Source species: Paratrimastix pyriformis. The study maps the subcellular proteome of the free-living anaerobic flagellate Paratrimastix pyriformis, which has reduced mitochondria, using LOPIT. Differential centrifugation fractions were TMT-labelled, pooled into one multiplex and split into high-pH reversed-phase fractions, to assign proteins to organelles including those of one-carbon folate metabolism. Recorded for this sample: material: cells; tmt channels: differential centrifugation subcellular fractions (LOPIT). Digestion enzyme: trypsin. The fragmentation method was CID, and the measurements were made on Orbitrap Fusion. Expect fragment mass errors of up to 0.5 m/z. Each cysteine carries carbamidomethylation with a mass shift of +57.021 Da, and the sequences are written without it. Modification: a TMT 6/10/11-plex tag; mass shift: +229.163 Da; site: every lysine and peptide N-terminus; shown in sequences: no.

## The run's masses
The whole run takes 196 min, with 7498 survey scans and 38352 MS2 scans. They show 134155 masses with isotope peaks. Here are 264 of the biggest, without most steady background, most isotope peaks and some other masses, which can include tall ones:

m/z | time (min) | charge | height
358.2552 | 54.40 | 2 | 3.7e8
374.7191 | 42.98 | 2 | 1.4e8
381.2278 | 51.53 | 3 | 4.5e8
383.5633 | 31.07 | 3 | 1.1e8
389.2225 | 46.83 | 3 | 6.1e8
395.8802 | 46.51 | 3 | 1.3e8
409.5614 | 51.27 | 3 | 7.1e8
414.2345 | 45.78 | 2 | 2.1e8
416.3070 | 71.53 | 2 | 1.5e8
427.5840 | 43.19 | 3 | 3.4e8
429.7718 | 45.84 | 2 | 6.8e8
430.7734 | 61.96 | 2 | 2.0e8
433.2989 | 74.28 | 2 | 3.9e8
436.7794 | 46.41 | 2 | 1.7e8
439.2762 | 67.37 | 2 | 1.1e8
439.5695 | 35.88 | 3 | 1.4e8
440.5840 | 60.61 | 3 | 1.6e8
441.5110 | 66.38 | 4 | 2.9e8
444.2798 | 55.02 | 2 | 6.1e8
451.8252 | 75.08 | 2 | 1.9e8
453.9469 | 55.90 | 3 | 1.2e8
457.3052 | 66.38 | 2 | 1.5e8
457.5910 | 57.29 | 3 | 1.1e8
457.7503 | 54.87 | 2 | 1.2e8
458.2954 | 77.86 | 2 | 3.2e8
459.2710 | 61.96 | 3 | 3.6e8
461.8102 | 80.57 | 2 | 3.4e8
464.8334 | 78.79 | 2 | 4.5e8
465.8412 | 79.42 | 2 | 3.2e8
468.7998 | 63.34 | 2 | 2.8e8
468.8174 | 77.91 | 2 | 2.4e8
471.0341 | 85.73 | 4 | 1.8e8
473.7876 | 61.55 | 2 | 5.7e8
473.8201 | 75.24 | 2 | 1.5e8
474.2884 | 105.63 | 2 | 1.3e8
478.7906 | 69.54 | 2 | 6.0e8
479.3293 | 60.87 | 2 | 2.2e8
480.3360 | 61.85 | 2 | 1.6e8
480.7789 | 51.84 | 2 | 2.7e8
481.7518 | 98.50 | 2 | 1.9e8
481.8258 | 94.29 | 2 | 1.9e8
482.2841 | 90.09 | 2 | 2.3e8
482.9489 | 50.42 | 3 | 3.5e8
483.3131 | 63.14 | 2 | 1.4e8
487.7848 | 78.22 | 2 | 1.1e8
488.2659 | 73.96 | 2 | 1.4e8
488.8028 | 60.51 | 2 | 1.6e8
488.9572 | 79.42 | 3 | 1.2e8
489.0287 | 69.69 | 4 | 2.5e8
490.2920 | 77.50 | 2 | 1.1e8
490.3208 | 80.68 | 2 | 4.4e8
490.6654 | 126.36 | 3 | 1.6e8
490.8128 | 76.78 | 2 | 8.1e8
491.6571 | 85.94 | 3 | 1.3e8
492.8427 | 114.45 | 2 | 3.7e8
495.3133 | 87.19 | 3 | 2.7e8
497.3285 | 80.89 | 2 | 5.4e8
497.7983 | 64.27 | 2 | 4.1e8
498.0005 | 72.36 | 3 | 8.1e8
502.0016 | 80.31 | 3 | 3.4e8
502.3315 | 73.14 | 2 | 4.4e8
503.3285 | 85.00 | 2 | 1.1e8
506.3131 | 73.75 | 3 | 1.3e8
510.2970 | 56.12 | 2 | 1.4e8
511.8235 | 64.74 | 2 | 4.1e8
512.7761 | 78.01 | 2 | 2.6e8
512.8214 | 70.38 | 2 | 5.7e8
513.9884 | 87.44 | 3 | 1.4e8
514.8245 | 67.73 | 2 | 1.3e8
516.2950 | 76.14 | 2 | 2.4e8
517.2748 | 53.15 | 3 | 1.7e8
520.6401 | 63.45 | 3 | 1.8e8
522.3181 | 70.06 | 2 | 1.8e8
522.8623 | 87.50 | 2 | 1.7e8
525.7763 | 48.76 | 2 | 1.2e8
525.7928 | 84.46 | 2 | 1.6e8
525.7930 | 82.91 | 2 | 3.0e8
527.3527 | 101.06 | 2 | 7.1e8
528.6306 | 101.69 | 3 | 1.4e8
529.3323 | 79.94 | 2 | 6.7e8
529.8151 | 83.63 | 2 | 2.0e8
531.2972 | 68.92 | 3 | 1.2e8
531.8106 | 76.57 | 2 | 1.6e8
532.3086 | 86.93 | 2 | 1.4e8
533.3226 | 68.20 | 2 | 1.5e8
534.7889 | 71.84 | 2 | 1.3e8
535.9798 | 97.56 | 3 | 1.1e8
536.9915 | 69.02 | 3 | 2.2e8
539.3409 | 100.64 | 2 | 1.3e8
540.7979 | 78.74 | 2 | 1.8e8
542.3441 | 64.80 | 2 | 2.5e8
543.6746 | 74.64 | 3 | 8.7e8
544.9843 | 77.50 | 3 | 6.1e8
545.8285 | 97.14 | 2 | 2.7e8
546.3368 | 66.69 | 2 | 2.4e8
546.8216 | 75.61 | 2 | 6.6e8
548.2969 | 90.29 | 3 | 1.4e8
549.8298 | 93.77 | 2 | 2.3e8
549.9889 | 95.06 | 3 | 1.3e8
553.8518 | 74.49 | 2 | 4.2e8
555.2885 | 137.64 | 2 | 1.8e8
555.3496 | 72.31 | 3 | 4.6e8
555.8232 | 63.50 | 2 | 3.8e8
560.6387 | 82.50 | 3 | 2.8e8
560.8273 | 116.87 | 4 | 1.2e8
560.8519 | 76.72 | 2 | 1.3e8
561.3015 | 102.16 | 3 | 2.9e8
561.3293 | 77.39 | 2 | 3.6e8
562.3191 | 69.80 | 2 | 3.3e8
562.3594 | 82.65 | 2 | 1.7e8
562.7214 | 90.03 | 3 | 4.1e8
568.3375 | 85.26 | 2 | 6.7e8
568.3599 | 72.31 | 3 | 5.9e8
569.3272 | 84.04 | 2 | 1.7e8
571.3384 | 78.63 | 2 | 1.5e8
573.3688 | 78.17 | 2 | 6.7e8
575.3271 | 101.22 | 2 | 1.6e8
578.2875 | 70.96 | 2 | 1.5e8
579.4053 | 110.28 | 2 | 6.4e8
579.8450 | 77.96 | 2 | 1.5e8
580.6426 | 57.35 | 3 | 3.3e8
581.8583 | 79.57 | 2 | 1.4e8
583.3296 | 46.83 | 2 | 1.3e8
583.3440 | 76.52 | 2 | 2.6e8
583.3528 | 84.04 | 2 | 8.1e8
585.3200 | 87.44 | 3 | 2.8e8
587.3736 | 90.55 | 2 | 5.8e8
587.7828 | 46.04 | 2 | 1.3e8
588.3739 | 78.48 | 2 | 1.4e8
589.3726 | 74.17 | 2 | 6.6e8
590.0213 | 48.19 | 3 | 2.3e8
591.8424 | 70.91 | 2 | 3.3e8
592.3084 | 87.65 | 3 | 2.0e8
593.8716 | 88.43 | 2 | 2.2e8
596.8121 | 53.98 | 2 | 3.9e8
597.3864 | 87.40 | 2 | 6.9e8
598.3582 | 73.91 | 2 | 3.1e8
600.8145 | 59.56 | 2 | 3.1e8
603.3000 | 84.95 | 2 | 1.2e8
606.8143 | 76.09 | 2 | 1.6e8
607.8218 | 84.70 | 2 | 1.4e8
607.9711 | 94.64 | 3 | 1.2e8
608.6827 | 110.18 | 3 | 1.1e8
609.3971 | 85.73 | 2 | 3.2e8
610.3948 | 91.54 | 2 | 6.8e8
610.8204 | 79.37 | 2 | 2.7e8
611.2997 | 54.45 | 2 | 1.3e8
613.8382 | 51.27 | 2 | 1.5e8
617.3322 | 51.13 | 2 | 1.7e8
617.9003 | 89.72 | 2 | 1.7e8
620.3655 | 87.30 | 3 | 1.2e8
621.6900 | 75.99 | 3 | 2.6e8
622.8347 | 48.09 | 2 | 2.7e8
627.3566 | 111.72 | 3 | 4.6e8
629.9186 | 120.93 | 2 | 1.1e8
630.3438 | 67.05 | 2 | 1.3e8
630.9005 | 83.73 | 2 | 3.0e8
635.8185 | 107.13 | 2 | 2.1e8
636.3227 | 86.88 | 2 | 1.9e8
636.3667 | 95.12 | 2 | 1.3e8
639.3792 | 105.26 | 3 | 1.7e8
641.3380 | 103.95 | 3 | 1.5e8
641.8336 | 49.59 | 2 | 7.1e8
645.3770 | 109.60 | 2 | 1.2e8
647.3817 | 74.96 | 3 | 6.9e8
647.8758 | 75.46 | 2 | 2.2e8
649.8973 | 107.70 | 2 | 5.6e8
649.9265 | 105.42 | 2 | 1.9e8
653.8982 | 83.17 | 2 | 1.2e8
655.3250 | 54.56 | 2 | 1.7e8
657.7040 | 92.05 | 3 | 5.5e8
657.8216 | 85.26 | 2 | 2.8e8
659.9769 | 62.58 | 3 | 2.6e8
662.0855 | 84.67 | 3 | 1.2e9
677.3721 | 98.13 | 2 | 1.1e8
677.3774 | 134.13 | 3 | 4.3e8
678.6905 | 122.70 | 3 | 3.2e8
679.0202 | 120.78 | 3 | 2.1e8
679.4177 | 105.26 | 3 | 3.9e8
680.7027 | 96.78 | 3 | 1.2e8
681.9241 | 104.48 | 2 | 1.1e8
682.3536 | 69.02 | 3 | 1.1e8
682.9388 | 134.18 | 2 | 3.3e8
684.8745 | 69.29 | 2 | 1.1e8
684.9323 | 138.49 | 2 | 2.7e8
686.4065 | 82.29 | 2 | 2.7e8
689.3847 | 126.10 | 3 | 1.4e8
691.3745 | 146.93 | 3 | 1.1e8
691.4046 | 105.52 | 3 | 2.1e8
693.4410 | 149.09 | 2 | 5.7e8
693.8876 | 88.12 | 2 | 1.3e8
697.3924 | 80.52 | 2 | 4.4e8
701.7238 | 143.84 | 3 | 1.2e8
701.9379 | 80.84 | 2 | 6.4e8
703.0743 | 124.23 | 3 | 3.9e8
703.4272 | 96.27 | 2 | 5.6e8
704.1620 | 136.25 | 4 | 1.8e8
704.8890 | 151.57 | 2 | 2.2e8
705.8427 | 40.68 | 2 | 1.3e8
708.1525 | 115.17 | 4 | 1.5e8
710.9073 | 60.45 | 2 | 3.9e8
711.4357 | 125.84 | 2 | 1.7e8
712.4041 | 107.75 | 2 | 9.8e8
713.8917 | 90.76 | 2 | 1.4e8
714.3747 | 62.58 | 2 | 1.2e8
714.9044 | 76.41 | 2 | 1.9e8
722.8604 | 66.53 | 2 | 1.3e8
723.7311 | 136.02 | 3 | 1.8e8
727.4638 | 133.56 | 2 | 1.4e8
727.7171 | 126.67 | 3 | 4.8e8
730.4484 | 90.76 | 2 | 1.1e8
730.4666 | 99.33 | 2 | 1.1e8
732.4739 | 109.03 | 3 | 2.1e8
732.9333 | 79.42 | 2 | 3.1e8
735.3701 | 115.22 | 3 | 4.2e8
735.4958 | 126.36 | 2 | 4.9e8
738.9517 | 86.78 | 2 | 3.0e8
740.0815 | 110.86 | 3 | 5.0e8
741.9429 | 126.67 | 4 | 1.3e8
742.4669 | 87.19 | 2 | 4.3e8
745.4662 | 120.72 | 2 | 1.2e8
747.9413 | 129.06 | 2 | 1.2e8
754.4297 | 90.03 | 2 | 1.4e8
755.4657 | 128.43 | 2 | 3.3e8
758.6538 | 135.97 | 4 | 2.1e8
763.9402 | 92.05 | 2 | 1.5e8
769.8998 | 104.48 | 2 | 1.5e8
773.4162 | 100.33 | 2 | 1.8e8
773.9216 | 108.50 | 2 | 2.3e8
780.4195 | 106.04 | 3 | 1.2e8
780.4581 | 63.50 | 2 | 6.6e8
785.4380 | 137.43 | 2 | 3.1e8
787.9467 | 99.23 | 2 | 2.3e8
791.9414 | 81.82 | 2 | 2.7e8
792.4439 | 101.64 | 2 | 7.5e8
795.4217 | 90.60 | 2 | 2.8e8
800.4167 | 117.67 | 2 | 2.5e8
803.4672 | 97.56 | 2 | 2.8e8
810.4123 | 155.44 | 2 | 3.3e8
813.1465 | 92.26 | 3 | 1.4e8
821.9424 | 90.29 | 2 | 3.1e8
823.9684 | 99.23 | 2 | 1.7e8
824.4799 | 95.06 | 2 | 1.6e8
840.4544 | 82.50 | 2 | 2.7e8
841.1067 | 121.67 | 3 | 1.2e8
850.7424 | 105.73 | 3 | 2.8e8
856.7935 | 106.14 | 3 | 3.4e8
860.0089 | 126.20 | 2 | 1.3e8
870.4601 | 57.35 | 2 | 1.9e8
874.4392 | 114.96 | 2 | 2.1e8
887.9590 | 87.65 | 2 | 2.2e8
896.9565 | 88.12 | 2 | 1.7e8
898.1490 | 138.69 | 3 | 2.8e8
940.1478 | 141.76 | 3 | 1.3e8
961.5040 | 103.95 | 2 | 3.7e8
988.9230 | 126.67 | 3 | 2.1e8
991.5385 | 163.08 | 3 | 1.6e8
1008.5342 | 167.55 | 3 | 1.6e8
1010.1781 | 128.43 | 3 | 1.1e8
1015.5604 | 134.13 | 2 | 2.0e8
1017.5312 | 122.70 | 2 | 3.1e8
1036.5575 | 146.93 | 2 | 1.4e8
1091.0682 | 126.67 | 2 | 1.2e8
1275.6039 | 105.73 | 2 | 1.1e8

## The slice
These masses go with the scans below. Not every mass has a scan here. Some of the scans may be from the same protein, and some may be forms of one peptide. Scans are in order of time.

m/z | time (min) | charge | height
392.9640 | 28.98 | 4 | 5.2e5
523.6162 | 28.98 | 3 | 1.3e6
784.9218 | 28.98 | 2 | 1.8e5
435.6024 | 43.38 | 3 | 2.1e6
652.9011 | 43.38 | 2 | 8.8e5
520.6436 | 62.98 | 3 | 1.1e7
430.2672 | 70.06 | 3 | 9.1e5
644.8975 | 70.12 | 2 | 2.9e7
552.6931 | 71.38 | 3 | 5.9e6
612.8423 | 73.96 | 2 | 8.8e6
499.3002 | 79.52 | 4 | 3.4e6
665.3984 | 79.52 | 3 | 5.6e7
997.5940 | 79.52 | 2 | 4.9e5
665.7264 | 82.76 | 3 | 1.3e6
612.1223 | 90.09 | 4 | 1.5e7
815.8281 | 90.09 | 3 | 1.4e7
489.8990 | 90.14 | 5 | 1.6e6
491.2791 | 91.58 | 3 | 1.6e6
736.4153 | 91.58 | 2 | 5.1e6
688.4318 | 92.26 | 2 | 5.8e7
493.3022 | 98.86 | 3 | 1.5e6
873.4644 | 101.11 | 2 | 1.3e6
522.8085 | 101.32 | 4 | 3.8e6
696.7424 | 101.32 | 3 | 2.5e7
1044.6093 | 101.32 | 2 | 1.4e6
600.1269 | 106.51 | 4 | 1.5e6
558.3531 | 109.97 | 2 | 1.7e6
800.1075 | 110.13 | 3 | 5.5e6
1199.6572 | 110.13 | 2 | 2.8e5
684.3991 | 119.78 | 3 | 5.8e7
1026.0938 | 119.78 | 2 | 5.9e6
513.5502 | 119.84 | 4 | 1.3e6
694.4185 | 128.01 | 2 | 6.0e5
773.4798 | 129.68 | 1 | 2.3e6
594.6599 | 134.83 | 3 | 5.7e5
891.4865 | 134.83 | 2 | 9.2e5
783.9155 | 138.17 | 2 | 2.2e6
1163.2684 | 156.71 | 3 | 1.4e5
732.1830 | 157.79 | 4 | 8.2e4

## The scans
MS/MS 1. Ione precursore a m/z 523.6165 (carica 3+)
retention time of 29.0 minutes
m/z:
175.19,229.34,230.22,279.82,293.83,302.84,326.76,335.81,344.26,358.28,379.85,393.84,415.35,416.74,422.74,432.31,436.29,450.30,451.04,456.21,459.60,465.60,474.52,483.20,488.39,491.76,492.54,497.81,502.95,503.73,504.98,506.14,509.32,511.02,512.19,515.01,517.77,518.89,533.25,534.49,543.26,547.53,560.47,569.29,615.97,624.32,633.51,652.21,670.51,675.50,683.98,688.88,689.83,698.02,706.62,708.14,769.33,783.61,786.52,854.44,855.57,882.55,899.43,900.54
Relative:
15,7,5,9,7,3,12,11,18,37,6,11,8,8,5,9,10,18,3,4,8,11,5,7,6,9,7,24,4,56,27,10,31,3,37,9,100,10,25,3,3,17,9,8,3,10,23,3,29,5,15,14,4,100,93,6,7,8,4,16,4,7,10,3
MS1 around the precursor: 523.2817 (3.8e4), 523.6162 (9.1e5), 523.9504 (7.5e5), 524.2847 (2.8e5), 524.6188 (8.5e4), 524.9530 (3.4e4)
What it could be:
#1 AREEALHTQER (prob. 99%)
Fragment annotation:
m/z 517.77: precursor-H2O³⁺
m/z 698.02: b10²⁺
m/z 358.28: b4²⁺
m/z 670.51: y5
m/z 533.25: y4
m/z 633.51: b9²⁺
m/z 450.30: b6²⁺
m/z 854.44: y7
m/z 175.19: y1
m/z 688.88: b10-H2O²⁺
m/z 326.76: y5-H2O²⁺
m/z 393.84: b5²⁺
m/z 335.81: y5²⁺
m/z 899.43: b6
m/z 624.32: b9-H2O²⁺
m/z 432.31: y3
m/z 560.47: b8-H2O²⁺
m/z 569.29: b8²⁺ or b3-NH3
m/z 293.83: b3²⁺
m/z 229.34: b2²⁺
m/z 855.57: y7 M+1
m/z 786.52: b5
m/z 900.54: b6 M+1

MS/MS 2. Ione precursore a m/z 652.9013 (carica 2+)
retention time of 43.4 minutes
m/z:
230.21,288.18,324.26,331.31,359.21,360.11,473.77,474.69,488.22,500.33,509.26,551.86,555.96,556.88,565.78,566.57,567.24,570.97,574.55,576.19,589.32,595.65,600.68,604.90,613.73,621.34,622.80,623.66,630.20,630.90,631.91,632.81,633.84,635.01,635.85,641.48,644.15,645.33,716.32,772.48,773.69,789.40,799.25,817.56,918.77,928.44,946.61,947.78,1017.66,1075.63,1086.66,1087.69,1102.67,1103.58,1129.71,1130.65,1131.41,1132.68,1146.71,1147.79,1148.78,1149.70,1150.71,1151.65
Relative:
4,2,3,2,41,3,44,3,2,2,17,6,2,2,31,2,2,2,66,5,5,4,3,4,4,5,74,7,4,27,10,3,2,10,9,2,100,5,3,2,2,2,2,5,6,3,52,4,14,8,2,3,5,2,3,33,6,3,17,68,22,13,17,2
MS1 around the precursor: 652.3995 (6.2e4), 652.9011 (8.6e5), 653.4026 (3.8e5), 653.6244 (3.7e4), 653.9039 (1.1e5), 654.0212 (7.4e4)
What it could be:
#1 EKTEALR (prob. 98%)
Fragment annotation:
m/z 644.15: precursor-H2O²⁺
m/z 946.61: y6
m/z 473.77: y6²⁺ or b4²⁺
m/z 359.21: y3 or b1
m/z 1130.65: b6
m/z 565.78: b6²⁺
m/z 509.26: b5²⁺
m/z 1017.66: b5
m/z 1102.67: a6
m/z 589.32: y5
m/z 817.56: b3
m/z 947.78: y6 M+1
m/z 331.31: a1
m/z 288.18: y2

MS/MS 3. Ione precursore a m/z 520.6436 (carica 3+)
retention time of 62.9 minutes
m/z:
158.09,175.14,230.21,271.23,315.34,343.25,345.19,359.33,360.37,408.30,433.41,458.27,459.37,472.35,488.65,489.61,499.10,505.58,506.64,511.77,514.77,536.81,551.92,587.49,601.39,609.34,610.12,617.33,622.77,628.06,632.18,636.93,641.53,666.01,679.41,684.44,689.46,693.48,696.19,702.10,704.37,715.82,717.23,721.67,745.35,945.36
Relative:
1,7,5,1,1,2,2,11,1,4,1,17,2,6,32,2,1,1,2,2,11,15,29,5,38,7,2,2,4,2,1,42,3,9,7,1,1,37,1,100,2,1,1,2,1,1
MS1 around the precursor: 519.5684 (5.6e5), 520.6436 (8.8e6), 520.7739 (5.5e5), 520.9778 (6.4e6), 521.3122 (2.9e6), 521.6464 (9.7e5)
What it could be:
#1 LDKQEEALR (prob. 99%)
Fragment annotation:
m/z 636.93: b7²⁺
m/z 601.39: b6²⁺
m/z 693.48: b8²⁺
m/z 551.92: y7²⁺
m/z 458.27: b2
m/z 536.81: b5²⁺
m/z 514.77: precursor-H2O³⁺
m/z 359.33: y3
m/z 175.14: y1
m/z 609.34: y8²⁺
m/z 472.35: b4²⁺
m/z 408.30: b3²⁺
m/z 459.37: b2 M+1
m/z 360.37: y3 M+1

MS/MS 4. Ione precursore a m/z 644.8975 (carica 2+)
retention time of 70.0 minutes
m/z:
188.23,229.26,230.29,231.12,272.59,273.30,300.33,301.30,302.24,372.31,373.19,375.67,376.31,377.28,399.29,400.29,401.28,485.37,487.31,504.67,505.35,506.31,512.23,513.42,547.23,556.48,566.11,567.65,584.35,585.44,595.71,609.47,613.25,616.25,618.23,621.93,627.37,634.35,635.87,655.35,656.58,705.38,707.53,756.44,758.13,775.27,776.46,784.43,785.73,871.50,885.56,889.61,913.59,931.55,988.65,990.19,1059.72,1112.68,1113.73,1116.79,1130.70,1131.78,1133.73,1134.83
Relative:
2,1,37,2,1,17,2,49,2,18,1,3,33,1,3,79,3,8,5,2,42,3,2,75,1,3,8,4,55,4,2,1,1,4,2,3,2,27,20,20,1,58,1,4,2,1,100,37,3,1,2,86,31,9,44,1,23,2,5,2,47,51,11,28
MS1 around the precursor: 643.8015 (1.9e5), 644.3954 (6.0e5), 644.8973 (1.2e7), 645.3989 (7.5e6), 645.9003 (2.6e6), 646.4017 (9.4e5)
What it could be:
#1 AVIAAEEK (prob. 99%)
Fragment annotation:
m/z 776.46: y5
m/z 889.61: y6
m/z 400.29: b2
m/z 513.42: b3
m/z 705.38: y4
m/z 584.35: b4
m/z 301.30: b1
m/z 988.65: y7
m/z 505.35: y2
m/z 784.43: b6
m/z 376.31: y1
m/z 913.59: b7
m/z 634.35: y3
m/z 655.35: b5
m/z 635.87: precursor-H2O²⁺
m/z 372.31: a2
m/z 273.30: a1
m/z 485.37: a3
m/z 487.31: y2-H2O
m/z 585.44: b4 M+1
m/z 756.44: a6
m/z 401.28: b2 M+1
m/z 556.48: a4
m/z 506.31: y2 M+1
m/z 885.56: a7
m/z 627.37: a5
m/z 377.28: y1 M+1

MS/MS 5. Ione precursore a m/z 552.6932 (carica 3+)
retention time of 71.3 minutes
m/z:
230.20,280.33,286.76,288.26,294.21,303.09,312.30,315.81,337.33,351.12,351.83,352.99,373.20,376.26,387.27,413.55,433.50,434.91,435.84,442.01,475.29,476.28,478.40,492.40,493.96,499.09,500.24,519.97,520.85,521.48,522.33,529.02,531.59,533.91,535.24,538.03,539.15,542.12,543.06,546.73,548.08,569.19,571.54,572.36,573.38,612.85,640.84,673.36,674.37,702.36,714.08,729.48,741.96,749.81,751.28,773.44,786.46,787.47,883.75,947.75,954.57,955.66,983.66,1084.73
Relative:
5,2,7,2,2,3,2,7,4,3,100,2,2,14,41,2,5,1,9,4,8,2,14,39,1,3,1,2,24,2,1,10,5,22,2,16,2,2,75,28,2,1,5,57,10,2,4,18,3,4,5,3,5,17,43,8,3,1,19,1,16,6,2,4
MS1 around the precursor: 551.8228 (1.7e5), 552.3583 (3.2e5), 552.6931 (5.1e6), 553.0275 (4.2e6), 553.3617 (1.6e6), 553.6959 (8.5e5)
What it could be:
#1 KDAPLTPVK (prob. 99%)
Fragment annotation:
m/z 351.83: b2²⁺
m/z 543.06: b6²⁺
m/z 572.36: y3
m/z 387.27: b3²⁺
m/z 492.40: b5²⁺
m/z 546.73: precursor-H2O³⁺
m/z 533.91: b6-H2O²⁺
m/z 673.36: y4
m/z 954.57: y7
m/z 376.26: y1
m/z 573.38: y3 M+1
m/z 435.84: b4²⁺
m/z 475.29: y2
m/z 773.44: b3
m/z 286.76: y3²⁺
m/z 955.66: y7 M+1
m/z 640.84: b8²⁺
m/z 1084.73: b6
m/z 337.33: y4²⁺
m/z 702.36: b2
m/z 786.46: y5
m/z 983.66: b5
m/z 294.21: b1²⁺
m/z 476.28: y2 M+1
m/z 787.47: y5 M+1

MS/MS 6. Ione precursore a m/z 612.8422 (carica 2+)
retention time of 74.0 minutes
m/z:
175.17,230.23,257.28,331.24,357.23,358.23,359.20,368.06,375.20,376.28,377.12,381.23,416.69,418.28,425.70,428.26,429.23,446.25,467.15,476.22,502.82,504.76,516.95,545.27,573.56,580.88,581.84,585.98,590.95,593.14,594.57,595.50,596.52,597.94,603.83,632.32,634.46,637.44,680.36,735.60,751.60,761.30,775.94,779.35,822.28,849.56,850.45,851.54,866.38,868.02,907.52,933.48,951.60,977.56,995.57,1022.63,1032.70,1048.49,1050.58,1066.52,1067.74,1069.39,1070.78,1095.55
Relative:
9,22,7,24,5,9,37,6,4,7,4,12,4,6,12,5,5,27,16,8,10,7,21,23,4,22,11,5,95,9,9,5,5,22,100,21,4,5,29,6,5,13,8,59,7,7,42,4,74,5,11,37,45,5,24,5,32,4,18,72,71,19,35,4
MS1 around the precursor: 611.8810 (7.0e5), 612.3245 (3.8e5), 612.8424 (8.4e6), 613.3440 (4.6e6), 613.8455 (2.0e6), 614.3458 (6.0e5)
What it could be:
#1 ESVSFATVR (prob. 99%)
Fragment annotation:
m/z 603.83: precursor-H2O²⁺
m/z 866.38: y8
m/z 779.35: y7 or b5
m/z 951.60: b7
m/z 850.45: b6
m/z 359.20: b1
m/z 933.48: b7-H2O
m/z 680.36: y6
m/z 446.25: b2 or y4
m/z 331.24: a1
m/z 545.27: b3
m/z 632.32: b4
m/z 1050.58: b8
m/z 761.30: b5-H2O
m/z 381.23: y7-H2O²⁺
m/z 175.17: y1
m/z 358.23: y3-NH3
m/z 418.28: a2
m/z 1022.63: a8
m/z 357.23: y3-H2O
m/z 375.20: y3
m/z 851.54: b6 M+1

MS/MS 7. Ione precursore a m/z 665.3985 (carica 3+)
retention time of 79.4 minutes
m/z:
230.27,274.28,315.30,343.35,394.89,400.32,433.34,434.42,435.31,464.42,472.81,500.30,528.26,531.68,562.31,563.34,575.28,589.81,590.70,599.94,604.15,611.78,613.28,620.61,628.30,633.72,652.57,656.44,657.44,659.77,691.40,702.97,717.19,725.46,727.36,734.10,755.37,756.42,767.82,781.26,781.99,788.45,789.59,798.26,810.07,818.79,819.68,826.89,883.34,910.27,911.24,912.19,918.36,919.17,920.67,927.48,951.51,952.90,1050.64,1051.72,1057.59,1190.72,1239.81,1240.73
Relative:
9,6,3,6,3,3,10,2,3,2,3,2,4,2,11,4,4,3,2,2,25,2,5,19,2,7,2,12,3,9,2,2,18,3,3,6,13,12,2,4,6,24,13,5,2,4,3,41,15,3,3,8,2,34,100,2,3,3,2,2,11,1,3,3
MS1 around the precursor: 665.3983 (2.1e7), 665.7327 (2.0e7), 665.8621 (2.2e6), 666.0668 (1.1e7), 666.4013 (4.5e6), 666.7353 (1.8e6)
What it could be:
#1 LGQQVPVVRPEEGK (prob. 99%)
Fragment annotation:
m/z 826.89: y13²⁺
m/z 604.15: b9²⁺
m/z 788.45: y5
m/z 620.61: y9²⁺
m/z 717.19: b11²⁺
m/z 789.59: y5 M+1
m/z 755.37: b5
m/z 656.44: b4
m/z 562.31: y3
m/z 433.34: y2
m/z 659.77: precursor-H2O³⁺
m/z 734.10: y11²⁺
m/z 343.35: b1
m/z 528.26: b3
m/z 563.34: y3 M+1
m/z 472.81: y6²⁺
m/z 315.30: a1
m/z 1239.81: y9
m/z 394.89: y5²⁺
m/z 1240.73: y9 M+1
m/z 951.51: b7
m/z 400.32: b2
m/z 657.44: b4 M+1
m/z 434.42: y2 M+1
m/z 1050.64: b8
m/z 691.40: y4

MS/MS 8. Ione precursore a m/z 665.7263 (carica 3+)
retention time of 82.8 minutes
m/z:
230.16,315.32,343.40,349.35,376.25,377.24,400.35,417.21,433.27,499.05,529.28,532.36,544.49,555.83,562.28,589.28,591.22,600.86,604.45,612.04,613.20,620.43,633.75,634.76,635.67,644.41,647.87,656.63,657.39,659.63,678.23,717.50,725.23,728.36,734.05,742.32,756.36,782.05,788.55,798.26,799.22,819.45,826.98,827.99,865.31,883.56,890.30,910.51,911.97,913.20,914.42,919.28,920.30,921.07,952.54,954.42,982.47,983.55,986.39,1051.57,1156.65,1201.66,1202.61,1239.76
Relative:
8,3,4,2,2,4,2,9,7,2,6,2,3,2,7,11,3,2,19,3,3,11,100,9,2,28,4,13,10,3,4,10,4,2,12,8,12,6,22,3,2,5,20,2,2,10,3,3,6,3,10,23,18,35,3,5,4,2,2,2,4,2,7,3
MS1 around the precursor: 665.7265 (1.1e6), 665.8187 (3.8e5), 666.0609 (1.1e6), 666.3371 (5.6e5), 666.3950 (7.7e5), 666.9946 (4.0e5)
Compared with scan 7, the neutral mass is about 0.98 Da heavier. Recurring here: that scan's b11²⁺, y2, y3, y5, y9, y9²⁺, y11²⁺ and y13²⁺.
What it could be:
#1 LGQ[Deamidated]QVPVVRPEEGK (prob. 95%)
Fragment annotation:
m/z 788.55: y5
m/z 826.98: y13²⁺
m/z 604.45: b9²⁺
m/z 734.05: y11²⁺
m/z 756.36: b5
m/z 620.43: y9²⁺
m/z 717.50: b11²⁺
m/z 433.27: y2
m/z 562.28: y3
m/z 529.28: b3
m/z 782.05: b12²⁺
m/z 315.32: a1
m/z 1239.76: y9
m/z 952.54: b7
m/z 400.35: b2
m/z 1051.57: b8
m/z 376.25: y1

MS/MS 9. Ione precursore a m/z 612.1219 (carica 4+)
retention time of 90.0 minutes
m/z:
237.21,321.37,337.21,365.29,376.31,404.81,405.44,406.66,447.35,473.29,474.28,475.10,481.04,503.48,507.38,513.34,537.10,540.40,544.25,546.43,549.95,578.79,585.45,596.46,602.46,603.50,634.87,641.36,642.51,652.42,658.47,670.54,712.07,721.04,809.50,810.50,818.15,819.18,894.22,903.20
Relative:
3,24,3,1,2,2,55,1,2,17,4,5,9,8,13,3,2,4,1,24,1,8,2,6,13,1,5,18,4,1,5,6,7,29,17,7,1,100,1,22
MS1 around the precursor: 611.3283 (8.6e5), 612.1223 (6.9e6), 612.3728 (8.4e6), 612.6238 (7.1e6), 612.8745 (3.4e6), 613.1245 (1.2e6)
What it could be:
#1 KEVPADAVATPVPAPAPK (prob. 99%)
Fragment annotation:
m/z 819.18: b12²⁺
m/z 405.44: y6²⁺
m/z 721.04: b10²⁺
m/z 321.37: y4²⁺
m/z 903.20: b14²⁺
m/z 641.36: y4
m/z 473.29: y2
m/z 809.50: y6
m/z 503.48: y8²⁺
m/z 810.50: y6 M+1
m/z 670.54: b9²⁺
m/z 634.87: b8²⁺
m/z 642.51: y4 M+1
m/z 474.28: y2 M+1
m/z 237.21: y2²⁺
m/z 585.45: b7²⁺
m/z 376.31: y1

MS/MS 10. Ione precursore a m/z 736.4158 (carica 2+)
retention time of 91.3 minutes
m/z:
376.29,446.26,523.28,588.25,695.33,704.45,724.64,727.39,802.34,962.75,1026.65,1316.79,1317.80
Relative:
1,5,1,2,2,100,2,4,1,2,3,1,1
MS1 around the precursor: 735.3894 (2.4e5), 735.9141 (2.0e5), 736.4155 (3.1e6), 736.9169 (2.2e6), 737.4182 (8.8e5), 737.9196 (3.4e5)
What it could be:
#1 TDAATLM[Oxidation]FK (prob. 90%)
Fragment annotation:
m/z 446.26: b2
m/z 727.39: precursor-H2O²⁺
m/z 1026.65: y7
m/z 588.25: b4
m/z 523.28: y2
m/z 376.29: y1
m/z 802.34: b6

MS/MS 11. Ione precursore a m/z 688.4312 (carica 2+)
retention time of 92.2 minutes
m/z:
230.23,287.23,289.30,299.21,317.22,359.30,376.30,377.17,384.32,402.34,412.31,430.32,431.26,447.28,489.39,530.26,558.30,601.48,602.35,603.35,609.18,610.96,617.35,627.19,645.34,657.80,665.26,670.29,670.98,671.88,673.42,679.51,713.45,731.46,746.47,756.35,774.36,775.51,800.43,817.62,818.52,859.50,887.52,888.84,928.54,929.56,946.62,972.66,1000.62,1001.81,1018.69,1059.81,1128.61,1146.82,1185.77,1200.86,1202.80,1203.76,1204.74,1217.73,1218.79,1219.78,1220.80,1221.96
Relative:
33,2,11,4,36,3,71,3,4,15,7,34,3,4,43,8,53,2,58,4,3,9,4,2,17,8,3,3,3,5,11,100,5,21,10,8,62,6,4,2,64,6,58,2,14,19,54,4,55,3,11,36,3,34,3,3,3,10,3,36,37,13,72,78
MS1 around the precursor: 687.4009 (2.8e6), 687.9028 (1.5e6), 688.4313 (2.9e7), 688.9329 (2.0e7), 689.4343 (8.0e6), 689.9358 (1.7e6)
What it could be:
#1 SIQSELLK (prob. 99%)
Fragment annotation:
m/z 679.51: precursor-H2O²⁺
m/z 376.30: y1
m/z 818.52: y5
m/z 774.36: b5
m/z 887.52: b6
m/z 602.35: y3
m/z 1000.62: b7
m/z 946.62: y6
m/z 558.30: b3
m/z 489.39: y2
m/z 317.22: b1
m/z 1059.81: y7
m/z 430.32: b2
m/z 731.46: y4
m/z 929.56: y6-NH3
m/z 645.34: b4
m/z 402.34: a2
m/z 928.54: y6-H2O
m/z 289.30: a1
m/z 746.47: a5
m/z 530.26: y7²⁺ or a3
m/z 756.35: b5-H2O
m/z 412.31: b2-H2O
m/z 775.51: b5 M+1
m/z 859.50: a6
m/z 713.45: y4-H2O
m/z 800.43: y5-H2O
m/z 603.35: y3 M+1
m/z 617.35: a4
m/z 972.66: a7
m/z 1001.81: b7 M+1
m/z 431.26: b2 M+1
m/z 377.17: y1 M+1
m/z 359.30: y1-NH3

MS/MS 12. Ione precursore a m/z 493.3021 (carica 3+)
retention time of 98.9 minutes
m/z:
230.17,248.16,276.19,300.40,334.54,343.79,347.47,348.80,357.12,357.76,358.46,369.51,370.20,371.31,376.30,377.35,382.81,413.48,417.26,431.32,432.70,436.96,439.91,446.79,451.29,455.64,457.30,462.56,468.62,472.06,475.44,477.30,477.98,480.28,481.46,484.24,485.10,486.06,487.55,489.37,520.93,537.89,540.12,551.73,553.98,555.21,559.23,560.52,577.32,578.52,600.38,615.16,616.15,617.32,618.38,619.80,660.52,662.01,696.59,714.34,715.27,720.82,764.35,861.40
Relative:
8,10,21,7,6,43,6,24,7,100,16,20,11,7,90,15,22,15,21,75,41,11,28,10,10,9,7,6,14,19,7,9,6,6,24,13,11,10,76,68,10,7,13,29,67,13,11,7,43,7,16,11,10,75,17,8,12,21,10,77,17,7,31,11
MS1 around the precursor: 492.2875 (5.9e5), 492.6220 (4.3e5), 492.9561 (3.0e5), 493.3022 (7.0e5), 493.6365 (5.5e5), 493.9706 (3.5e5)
What it could be:
#1 FLSHFQIK (prob. 99%)
Fragment annotation:
m/z 357.76: b4²⁺
m/z 376.30: y1
m/z 714.34: b4
m/z 487.55: precursor-H2O³⁺
m/z 617.32: y3
m/z 431.32: b5²⁺
m/z 489.37: y2
m/z 577.32: b3
m/z 764.35: y4
m/z 551.73: b7²⁺ or y7²⁺
m/z 382.81: y4²⁺
m/z 715.27: b4 M+1
m/z 618.38: y3 M+1
m/z 600.38: y3-NH3
m/z 377.35: y1 M+1
m/z 559.23: b3-H2O
m/z 861.40: b5
m/z 451.29: y5²⁺

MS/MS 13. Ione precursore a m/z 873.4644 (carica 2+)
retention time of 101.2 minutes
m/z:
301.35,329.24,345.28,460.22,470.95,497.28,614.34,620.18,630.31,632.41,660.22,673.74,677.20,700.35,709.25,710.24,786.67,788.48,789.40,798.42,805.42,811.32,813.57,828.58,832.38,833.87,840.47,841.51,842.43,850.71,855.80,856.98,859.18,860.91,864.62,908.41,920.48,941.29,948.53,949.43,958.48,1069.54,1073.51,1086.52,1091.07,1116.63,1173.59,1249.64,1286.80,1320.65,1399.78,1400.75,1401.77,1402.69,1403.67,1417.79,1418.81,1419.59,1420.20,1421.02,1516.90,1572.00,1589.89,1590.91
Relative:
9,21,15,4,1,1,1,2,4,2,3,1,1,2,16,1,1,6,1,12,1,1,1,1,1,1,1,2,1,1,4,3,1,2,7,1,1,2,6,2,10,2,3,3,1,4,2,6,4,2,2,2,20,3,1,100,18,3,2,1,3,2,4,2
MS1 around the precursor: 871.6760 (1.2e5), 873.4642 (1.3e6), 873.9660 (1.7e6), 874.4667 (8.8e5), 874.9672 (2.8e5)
What it could be:
#1 VPAYQCPAGIDLGR (prob. 99%)
Fragment annotation:
m/z 1417.79: y13
m/z 329.24: b1
m/z 1401.77: b11
m/z 1418.81: y13 M+1
m/z 709.25: y13²⁺
m/z 345.28: y3
m/z 798.42: y8
m/z 958.48: y9
m/z 301.35: a1
m/z 864.62: precursor-H2O²⁺
m/z 948.53: b6
m/z 788.48: b5
m/z 1249.64: y11
m/z 1286.80: b10
m/z 1116.63: b8
m/z 630.31: y6
m/z 460.22: y4
m/z 1402.69: b11 M+1
m/z 1086.52: y10
m/z 1400.75: y13-NH3
m/z 1069.54: y10-NH3
m/z 1320.65: y12
m/z 1572.00: b13
m/z 1173.59: b9
m/z 949.43: b6 M+1
m/z 789.40: b5 M+1

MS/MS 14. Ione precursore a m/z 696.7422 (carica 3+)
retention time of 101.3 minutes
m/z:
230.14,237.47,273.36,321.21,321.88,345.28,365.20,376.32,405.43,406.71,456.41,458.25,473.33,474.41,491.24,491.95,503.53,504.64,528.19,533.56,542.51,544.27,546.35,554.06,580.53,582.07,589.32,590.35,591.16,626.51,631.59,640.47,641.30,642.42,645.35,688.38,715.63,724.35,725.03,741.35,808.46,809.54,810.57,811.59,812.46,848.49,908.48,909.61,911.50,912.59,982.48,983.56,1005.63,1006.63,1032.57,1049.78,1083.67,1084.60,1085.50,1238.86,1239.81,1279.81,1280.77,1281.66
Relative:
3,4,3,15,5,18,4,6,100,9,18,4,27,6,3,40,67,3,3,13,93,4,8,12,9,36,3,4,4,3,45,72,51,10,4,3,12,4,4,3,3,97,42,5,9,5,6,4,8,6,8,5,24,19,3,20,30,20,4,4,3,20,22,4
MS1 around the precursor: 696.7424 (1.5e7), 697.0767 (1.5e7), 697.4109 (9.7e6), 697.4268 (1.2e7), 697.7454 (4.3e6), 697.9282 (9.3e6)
Compared with scan 9, the neutral mass is about 357.25 Da lighter. Shared peaks include that scan's y1, y2, y4²⁺, y6, y6²⁺ and y8²⁺. Shifted by that mass, divided by the ion's charge: scan 9's b7²⁺ to 406.71 (b6²⁺ here), b9²⁺ to 491.95 (b8²⁺ here), b10²⁺ to 542.51 (b9²⁺ here), b12²⁺ to 640.47 (b11²⁺ here).
What it could be:
#1 EVPADAVATPVPAPAPK (prob. 99%)
Fragment annotation:
m/z 405.43: y6²⁺
m/z 809.54: y6
m/z 542.51: b9²⁺
m/z 640.47: b11²⁺
m/z 503.53: y8²⁺
m/z 631.59: b11-H2O²⁺
m/z 810.57: y6 M+1
m/z 491.95: b8²⁺
m/z 582.07: b10-H2O²⁺
m/z 1083.67: b9
m/z 473.33: y2
m/z 1005.63: y8
m/z 1084.60: b9 M+1
m/z 1279.81: b11
m/z 1006.63: y8 M+1
m/z 456.41: b7²⁺ or y2-NH3
m/z 321.21: y4²⁺
m/z 533.56: b9-H2O²⁺
m/z 554.06: y9²⁺
m/z 715.63: b13-H2O²⁺
m/z 580.53: y10-H2O²⁺
m/z 812.46: b6
m/z 406.71: b6²⁺
m/z 982.48: b8
m/z 911.50: b7
m/z 908.48: y7
m/z 474.41: y2 M+1
m/z 376.32: y1
m/z 983.56: b8 M+1
m/z 909.61: y7 M+1
m/z 458.25: b2
m/z 626.51: b4
m/z 808.46: b15²⁺
m/z 741.35: b5
m/z 589.32: y10²⁺

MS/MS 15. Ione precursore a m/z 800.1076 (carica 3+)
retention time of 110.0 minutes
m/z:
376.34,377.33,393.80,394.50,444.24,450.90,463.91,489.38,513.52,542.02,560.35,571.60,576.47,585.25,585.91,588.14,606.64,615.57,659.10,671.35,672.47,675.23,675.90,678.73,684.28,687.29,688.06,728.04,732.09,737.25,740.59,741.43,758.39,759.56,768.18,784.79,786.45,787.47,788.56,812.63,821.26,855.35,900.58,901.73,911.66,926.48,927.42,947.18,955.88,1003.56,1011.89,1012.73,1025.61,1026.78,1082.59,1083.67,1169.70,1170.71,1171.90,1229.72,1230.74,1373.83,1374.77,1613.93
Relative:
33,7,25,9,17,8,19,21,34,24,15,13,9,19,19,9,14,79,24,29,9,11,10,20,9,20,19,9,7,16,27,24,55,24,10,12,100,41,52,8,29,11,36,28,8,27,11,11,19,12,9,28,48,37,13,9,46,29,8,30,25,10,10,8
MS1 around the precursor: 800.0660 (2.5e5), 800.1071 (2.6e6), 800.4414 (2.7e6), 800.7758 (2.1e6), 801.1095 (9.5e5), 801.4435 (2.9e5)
What it could be:
#1 SPSGLSPAVGSPTMNPEALK (prob. 99%)
Fragment annotation:
m/z 786.45: y5
m/z 615.57: y9²⁺
m/z 758.39: b6
m/z 1025.61: b9
m/z 1169.70: b11
m/z 787.47: y5 M+1
m/z 1026.78: b9 M+1
m/z 900.58: y6
m/z 513.52: b9²⁺
m/z 376.34: y1
m/z 1229.72: y9
m/z 1170.71: b11 M+1
m/z 671.35: b5
m/z 821.26: y14²⁺
m/z 926.48: b8
m/z 1230.74: y9 M+1
m/z 393.80: y5²⁺
m/z 659.10: y10²⁺
m/z 759.56: b6 M+1
m/z 542.02: b10²⁺
m/z 489.38: y2
m/z 687.29: y11²⁺
m/z 463.91: b8²⁺
m/z 585.25: b11²⁺
m/z 737.25: y12²⁺
m/z 560.35: y3
m/z 1082.59: b10
m/z 927.42: b8 M+1
m/z 1374.77: y11 M+1
m/z 1373.83: y11
m/z 1083.67: b10 M+1
m/z 576.47: b11-H2O²⁺
m/z 728.04: y12-H2O²⁺
m/z 684.28: b13²⁺
m/z 450.90: y6²⁺
m/z 377.33: y1 M+1

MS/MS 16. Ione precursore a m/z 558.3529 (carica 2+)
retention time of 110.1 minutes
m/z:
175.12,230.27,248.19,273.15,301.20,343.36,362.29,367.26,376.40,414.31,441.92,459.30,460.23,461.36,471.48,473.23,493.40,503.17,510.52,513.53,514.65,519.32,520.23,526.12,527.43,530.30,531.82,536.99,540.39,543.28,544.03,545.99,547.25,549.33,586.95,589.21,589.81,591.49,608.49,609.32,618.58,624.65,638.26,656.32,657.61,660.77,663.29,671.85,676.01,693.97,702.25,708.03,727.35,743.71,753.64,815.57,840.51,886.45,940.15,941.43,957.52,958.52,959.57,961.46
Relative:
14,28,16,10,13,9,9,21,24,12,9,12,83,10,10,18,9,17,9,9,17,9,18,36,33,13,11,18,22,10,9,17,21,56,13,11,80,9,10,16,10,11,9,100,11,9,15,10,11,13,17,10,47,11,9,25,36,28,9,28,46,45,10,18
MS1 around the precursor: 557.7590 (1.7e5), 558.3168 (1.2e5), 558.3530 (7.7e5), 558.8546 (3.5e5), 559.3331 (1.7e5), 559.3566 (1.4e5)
What it could be:
#1 ALLEALTR (prob. 99%)
Fragment annotation:
m/z 656.32: b4
m/z 460.23: y4
m/z 549.33: precursor-H2O²⁺
m/z 727.35: b5
m/z 840.51: b6
m/z 527.43: b3
m/z 941.43: b7
m/z 815.57: y7
m/z 702.25: y6
m/z 175.12: y1
m/z 301.20: b1
m/z 414.31: b2
m/z 589.21: y5
m/z 273.15: a1
m/z 461.36: y4 M+1
m/z 638.26: b4-H2O

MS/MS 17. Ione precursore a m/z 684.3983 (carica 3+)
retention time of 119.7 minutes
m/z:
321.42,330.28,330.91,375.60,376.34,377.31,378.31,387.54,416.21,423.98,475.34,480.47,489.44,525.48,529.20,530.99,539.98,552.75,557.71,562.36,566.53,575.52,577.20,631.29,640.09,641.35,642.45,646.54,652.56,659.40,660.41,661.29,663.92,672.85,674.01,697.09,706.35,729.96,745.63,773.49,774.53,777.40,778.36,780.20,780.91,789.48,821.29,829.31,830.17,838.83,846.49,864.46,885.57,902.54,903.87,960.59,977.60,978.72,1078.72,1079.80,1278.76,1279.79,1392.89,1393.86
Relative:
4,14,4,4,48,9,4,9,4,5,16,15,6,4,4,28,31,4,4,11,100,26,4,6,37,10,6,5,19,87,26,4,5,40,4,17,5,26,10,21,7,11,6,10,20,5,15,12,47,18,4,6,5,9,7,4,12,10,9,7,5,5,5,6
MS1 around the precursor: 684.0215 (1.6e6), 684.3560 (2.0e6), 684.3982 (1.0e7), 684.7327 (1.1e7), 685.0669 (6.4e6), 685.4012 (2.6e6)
What it could be:
#1 YVTLASLTAENPSVK (prob. 99%)
Fragment annotation:
m/z 566.53: b9-H2O²⁺
m/z 659.40: y4
m/z 376.34: y1
m/z 830.17: y14²⁺
m/z 640.09: b10²⁺
m/z 539.98: b8²⁺
m/z 530.99: b8-H2O²⁺
m/z 660.41: y4 M+1
m/z 729.96: y12²⁺
m/z 575.52: b9²⁺
m/z 773.49: y5
m/z 780.91: y13²⁺
m/z 838.83: b14²⁺
m/z 697.09: b11²⁺
m/z 475.34: y2
m/z 480.47: b7-H2O²⁺
m/z 330.28: y4²⁺
m/z 977.60: b7
m/z 562.36: y3
m/z 777.40: b5
m/z 745.63: b12²⁺
m/z 641.35: y4-H2O
m/z 387.54: y5²⁺
m/z 1078.72: b8
m/z 377.31: y1 M+1
m/z 902.54: y6
m/z 774.53: y5 M+1
m/z 1079.80: b8 M+1
m/z 864.46: b6
m/z 778.36: b5 M+1
m/z 489.44: b7²⁺
m/z 1392.89: b11
m/z 1278.76: b10
m/z 885.57: y6-NH3
m/z 706.35: b4
m/z 846.49: b6-H2O

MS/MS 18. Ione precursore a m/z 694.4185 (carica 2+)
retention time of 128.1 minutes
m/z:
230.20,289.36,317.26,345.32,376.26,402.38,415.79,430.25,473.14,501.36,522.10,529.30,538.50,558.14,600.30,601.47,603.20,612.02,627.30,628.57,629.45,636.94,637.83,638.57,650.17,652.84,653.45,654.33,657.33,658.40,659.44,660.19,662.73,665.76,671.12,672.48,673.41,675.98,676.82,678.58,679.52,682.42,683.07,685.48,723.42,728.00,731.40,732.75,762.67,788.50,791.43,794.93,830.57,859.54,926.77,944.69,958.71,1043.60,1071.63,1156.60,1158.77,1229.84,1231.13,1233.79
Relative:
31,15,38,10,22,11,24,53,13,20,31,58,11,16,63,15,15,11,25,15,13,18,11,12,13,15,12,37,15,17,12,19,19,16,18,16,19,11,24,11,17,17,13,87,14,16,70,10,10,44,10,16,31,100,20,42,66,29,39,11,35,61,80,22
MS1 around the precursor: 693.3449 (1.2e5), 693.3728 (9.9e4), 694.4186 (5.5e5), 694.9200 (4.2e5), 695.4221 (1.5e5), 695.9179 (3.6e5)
What it could be:
#1 SLVAMVNVLGR (prob. 99%)
Fragment annotation:
m/z 859.54: y8
m/z 685.48: precursor-H2O²⁺
m/z 731.40: b5
m/z 958.71: y9
m/z 600.30: b4
m/z 529.30: b3
m/z 430.25: b2
m/z 788.50: y7
m/z 944.69: b7
m/z 1071.63: y10
m/z 317.26: b1
m/z 830.57: b6
m/z 1043.60: b8
m/z 501.36: a3
m/z 558.14: y5
m/z 289.36: a1
m/z 601.47: b4 M+1
m/z 657.33: y6
m/z 1156.60: b9
m/z 402.38: a2
m/z 345.32: y3

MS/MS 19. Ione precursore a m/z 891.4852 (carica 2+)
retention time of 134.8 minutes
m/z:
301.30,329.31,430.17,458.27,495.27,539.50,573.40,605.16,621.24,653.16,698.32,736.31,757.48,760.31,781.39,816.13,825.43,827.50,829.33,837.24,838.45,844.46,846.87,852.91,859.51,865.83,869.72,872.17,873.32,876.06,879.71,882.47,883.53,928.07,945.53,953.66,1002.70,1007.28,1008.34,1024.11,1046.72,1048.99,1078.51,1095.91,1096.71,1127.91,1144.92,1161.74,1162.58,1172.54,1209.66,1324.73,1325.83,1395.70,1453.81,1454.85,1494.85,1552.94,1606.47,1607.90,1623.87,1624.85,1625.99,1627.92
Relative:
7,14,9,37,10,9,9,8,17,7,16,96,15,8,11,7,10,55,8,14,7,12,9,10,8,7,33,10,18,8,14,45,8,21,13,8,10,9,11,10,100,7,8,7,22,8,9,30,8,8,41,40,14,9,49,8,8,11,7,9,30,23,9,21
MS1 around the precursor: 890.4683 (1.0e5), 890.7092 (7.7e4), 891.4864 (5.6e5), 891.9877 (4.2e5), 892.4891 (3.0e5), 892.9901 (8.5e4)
What it could be:
#1 VEYDTTSALWVLR (prob. 99%)
Fragment annotation:
m/z 1046.72: y9
m/z 736.31: b4
m/z 827.50: y7-NH3
m/z 1453.81: y12
m/z 882.47: precursor-H2O²⁺
m/z 1209.66: b9
m/z 1324.73: y11
m/z 458.27: b2
m/z 1161.74: y10
m/z 1096.71: b8
m/z 621.24: b3
m/z 757.48: y6
m/z 1325.83: y11 M+1
m/z 329.31: b1
m/z 837.24: b5
m/z 945.53: y8
m/z 844.46: y7
m/z 1395.70: b10
m/z 573.40: y4
m/z 1607.90: b12
m/z 430.17: a2
m/z 1454.85: y12 M+1
m/z 1162.58: y10 M+1
m/z 1078.51: b8-H2O
m/z 1494.85: b11
m/z 301.30: a1

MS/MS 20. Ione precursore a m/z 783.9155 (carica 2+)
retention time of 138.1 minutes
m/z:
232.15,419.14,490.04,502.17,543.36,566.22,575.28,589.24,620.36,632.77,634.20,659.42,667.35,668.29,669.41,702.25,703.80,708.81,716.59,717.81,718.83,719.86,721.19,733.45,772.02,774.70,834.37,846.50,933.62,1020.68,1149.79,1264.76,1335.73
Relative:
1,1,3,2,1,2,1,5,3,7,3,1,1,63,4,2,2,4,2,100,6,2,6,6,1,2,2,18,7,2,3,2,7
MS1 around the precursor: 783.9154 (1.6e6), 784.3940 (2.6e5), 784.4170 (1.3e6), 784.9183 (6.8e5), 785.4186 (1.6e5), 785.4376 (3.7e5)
What it could be:
#1 LNYLLSSEDAVN (prob. 99%)
Fragment annotation:
m/z 846.50: b5
m/z 1335.73: b10
m/z 933.62: b6
m/z 733.45: b4
m/z 721.19: y7
m/z 634.20: y6
m/z 1149.79: b8
m/z 620.36: b3
m/z 834.37: y8
m/z 1020.68: b7
m/z 1264.76: b9
m/z 232.15: y2

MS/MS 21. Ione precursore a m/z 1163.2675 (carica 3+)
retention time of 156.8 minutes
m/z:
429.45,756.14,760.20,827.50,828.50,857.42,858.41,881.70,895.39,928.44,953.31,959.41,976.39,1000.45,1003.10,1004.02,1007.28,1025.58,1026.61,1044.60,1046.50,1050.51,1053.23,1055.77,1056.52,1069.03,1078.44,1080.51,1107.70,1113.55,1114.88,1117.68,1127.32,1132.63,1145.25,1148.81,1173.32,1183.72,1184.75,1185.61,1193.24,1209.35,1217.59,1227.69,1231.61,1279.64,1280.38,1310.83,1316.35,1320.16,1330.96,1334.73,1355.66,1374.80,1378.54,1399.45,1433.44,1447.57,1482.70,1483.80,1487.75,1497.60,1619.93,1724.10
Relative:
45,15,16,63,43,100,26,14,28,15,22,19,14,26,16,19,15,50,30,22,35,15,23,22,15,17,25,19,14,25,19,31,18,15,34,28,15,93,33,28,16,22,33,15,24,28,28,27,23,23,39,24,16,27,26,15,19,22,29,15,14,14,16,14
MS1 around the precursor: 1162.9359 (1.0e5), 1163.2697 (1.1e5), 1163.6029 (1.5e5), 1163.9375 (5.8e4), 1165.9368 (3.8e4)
What it could be:
#1 IGSINLPMQPDSPDTGFIFDSPAPPGETK with an M+1 precursor (prob. 90%)
Fragment annotation:
m/z 857.42: y6
m/z 1183.72: b9
m/z 827.50: b6
m/z 1025.58: y8
m/z 429.45: y6²⁺
m/z 828.50: b6 M+1
m/z 1330.96: y23²⁺
m/z 1046.50: y18²⁺
m/z 1184.75: b9 M+1
m/z 1026.61: y8 M+1
m/z 1482.70: b12
m/z 1280.38: b22²⁺
m/z 1374.80: y11
m/z 1000.45: b17²⁺
m/z 858.41: y6 M+1
m/z 1231.61: b21²⁺
m/z 1055.77: b8
m/z 760.20: y5
m/z 1003.10: y17²⁺
m/z 928.44: y7
m/z 1483.80: b12 M+1
m/z 1227.69: y10
m/z 1487.75: y12

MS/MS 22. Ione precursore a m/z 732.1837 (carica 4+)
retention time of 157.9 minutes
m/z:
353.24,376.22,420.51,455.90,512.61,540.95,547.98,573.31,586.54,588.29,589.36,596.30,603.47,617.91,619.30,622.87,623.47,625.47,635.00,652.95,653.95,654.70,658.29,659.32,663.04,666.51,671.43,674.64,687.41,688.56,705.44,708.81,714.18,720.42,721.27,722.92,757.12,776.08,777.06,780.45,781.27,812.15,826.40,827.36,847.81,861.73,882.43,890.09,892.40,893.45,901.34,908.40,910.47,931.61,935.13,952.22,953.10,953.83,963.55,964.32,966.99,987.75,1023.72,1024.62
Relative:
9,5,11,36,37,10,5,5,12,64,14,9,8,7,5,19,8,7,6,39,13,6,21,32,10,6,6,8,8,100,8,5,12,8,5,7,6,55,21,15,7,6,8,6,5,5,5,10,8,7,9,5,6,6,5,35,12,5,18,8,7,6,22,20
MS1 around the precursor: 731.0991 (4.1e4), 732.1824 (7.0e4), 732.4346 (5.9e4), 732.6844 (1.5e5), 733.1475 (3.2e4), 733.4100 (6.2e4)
What it could be:
#1 GAAPVVDALPAIAPPVQ[Deamidated]TVGLVAPDK (prob. 80%)
#2 another sequence or form (prob. 20%)
Fragment annotation:
m/z 688.56: b13²⁺
m/z 588.29: y3
m/z 776.08: y13²⁺
m/z 652.95: b12²⁺
m/z 455.90: b8²⁺
m/z 952.22: y17²⁺
m/z 659.32: y4
m/z 1023.72: b9
m/z 589.36: y3 M+1
m/z 625.47: b5
m/z 376.22: y1

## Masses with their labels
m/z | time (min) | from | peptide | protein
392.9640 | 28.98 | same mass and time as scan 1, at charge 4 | AREEALHTQER | Uncharacterized protein (A0ABQ8UQ68)
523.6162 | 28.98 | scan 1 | AREEALHTQER | Uncharacterized protein (A0ABQ8UQ68)
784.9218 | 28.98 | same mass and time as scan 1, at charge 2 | AREEALHTQER | Uncharacterized protein (A0ABQ8UQ68)
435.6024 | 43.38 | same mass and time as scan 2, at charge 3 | EKTEALR | Uncharacterized protein (A0ABQ8UQ68)
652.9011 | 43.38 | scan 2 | EKTEALR | Uncharacterized protein (A0ABQ8UQ68)
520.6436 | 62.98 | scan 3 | LDKQEEALR | Uncharacterized protein (A0ABQ8UQ68)
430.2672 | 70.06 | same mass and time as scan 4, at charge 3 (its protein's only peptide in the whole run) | AVIAAEEK | Phosphatase PAP2 family protein (A0ABQ8UQH2) (rests on one peptide)
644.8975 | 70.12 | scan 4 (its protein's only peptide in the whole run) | AVIAAEEK | Phosphatase PAP2 family protein (A0ABQ8UQH2) (rests on one peptide)
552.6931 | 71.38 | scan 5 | KDAPLTPVK | peptidylprolyl isomerase (A0ABQ8USL5)
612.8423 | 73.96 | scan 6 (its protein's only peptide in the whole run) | ESVSFATVR | Uncharacterized protein (A0ABQ8U3T2) (rests on one peptide)
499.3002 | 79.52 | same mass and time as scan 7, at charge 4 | LGQQVPVVRPEEGK | peptidylprolyl isomerase (A0ABQ8USL5)
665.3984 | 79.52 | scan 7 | LGQQVPVVRPEEGK | peptidylprolyl isomerase (A0ABQ8USL5)
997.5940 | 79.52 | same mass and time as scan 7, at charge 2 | LGQQVPVVRPEEGK | peptidylprolyl isomerase (A0ABQ8USL5)
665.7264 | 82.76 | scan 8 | LGQ[Deamidated]QVPVVRPEEGK | peptidylprolyl isomerase (A0ABQ8USL5)
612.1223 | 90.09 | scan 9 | KEVPADAVATPVPAPAPK | peptidylprolyl isomerase (A0ABQ8USL5)
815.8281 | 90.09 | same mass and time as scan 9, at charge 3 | KEVPADAVATPVPAPAPK | peptidylprolyl isomerase (A0ABQ8USL5)
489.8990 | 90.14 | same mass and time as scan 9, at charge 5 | KEVPADAVATPVPAPAPK | peptidylprolyl isomerase (A0ABQ8USL5)
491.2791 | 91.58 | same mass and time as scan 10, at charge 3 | TDAATLM[Oxidation]FK | peptidylprolyl isomerase (A0ABQ8USL5)
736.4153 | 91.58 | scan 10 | TDAATLM[Oxidation]FK | peptidylprolyl isomerase (A0ABQ8USL5)
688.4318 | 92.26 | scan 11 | SIQSELLK | peptidylprolyl isomerase (A0ABQ8USL5)
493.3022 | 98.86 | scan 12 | FLSHFQIK | peptidylprolyl isomerase (A0ABQ8USL5)
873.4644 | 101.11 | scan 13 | VPAYQCPAGIDLGR | peptidylprolyl isomerase (A0ABQ8USL5)
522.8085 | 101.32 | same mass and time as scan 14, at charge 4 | EVPADAVATPVPAPAPK | peptidylprolyl isomerase (A0ABQ8USL5)
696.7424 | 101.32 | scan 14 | EVPADAVATPVPAPAPK | peptidylprolyl isomerase (A0ABQ8USL5)
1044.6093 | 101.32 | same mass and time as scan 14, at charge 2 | EVPADAVATPVPAPAPK | peptidylprolyl isomerase (A0ABQ8USL5)
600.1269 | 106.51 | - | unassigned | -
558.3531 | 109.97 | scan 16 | ALLEALTR | Uncharacterized protein (A0ABQ8URB5)
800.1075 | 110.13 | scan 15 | SPSGLSPAVGSPTMNPEALK | Uncharacterized protein (A0ABQ8UQ68)
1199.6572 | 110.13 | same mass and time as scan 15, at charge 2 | SPSGLSPAVGSPTMNPEALK | Uncharacterized protein (A0ABQ8UQ68)
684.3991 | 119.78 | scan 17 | YVTLASLTAENPSVK | peptidylprolyl isomerase (A0ABQ8USL5)
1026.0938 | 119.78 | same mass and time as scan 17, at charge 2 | YVTLASLTAENPSVK | peptidylprolyl isomerase (A0ABQ8USL5)
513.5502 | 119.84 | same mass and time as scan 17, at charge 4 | YVTLASLTAENPSVK | peptidylprolyl isomerase (A0ABQ8USL5)
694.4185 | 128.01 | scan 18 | SLVAMVNVLGR | Uncharacterized protein (A0ABQ8URB5)
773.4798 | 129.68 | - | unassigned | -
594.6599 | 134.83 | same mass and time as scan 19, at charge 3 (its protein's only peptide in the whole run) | VEYDTTSALWVLR | Conditioned medium factor receptor 1 (A0ABQ8UBP1) (rests on one peptide)
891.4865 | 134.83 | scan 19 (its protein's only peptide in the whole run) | VEYDTTSALWVLR | Conditioned medium factor receptor 1 (A0ABQ8UBP1) (rests on one peptide)
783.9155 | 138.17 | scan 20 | LNYLLSSEDAVN | peptidylprolyl isomerase (A0ABQ8USL5)
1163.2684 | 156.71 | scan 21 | IGSINLPMQPDSPDTGFIFDSPAPPGETK with an M+1 precursor | Uncharacterized protein (A0ABQ8URB5)
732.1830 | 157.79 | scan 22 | GAAPVVDALPAIAPPVQ[Deamidated]TVGLVAPDK (uncertain) | peptidylprolyl isomerase (A0ABQ8USL5), if the peptide is right

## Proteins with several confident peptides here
- Scans 1, 2, 3 and 15: 4 peptides of Uncharacterized protein (PAPYR_2357, A0ABQ8UQ68). These scans cover residues 75-81, 193-212 and 320-339 of its 537 residues.
- Scans 5, 7, 8, 9, 10, 11, 12, 13, 14, 17 and 20: 10 peptides of peptidylprolyl isomerase (PAPYR_4128, A0ABQ8USL5). These scans cover residues 49-62, 261-268, 286-294, 301-327, 360-373, 418-425, 438-446 and 511-528 of its 656 residues. Scan 22 may belong here too.
- Scans 16, 18 and 21: 3 peptides of Uncharacterized protein (PAPYR_1803, A0ABQ8URB5). These scans cover residues 470-480, 965-993 and 1459-1466 of its 1780 residues.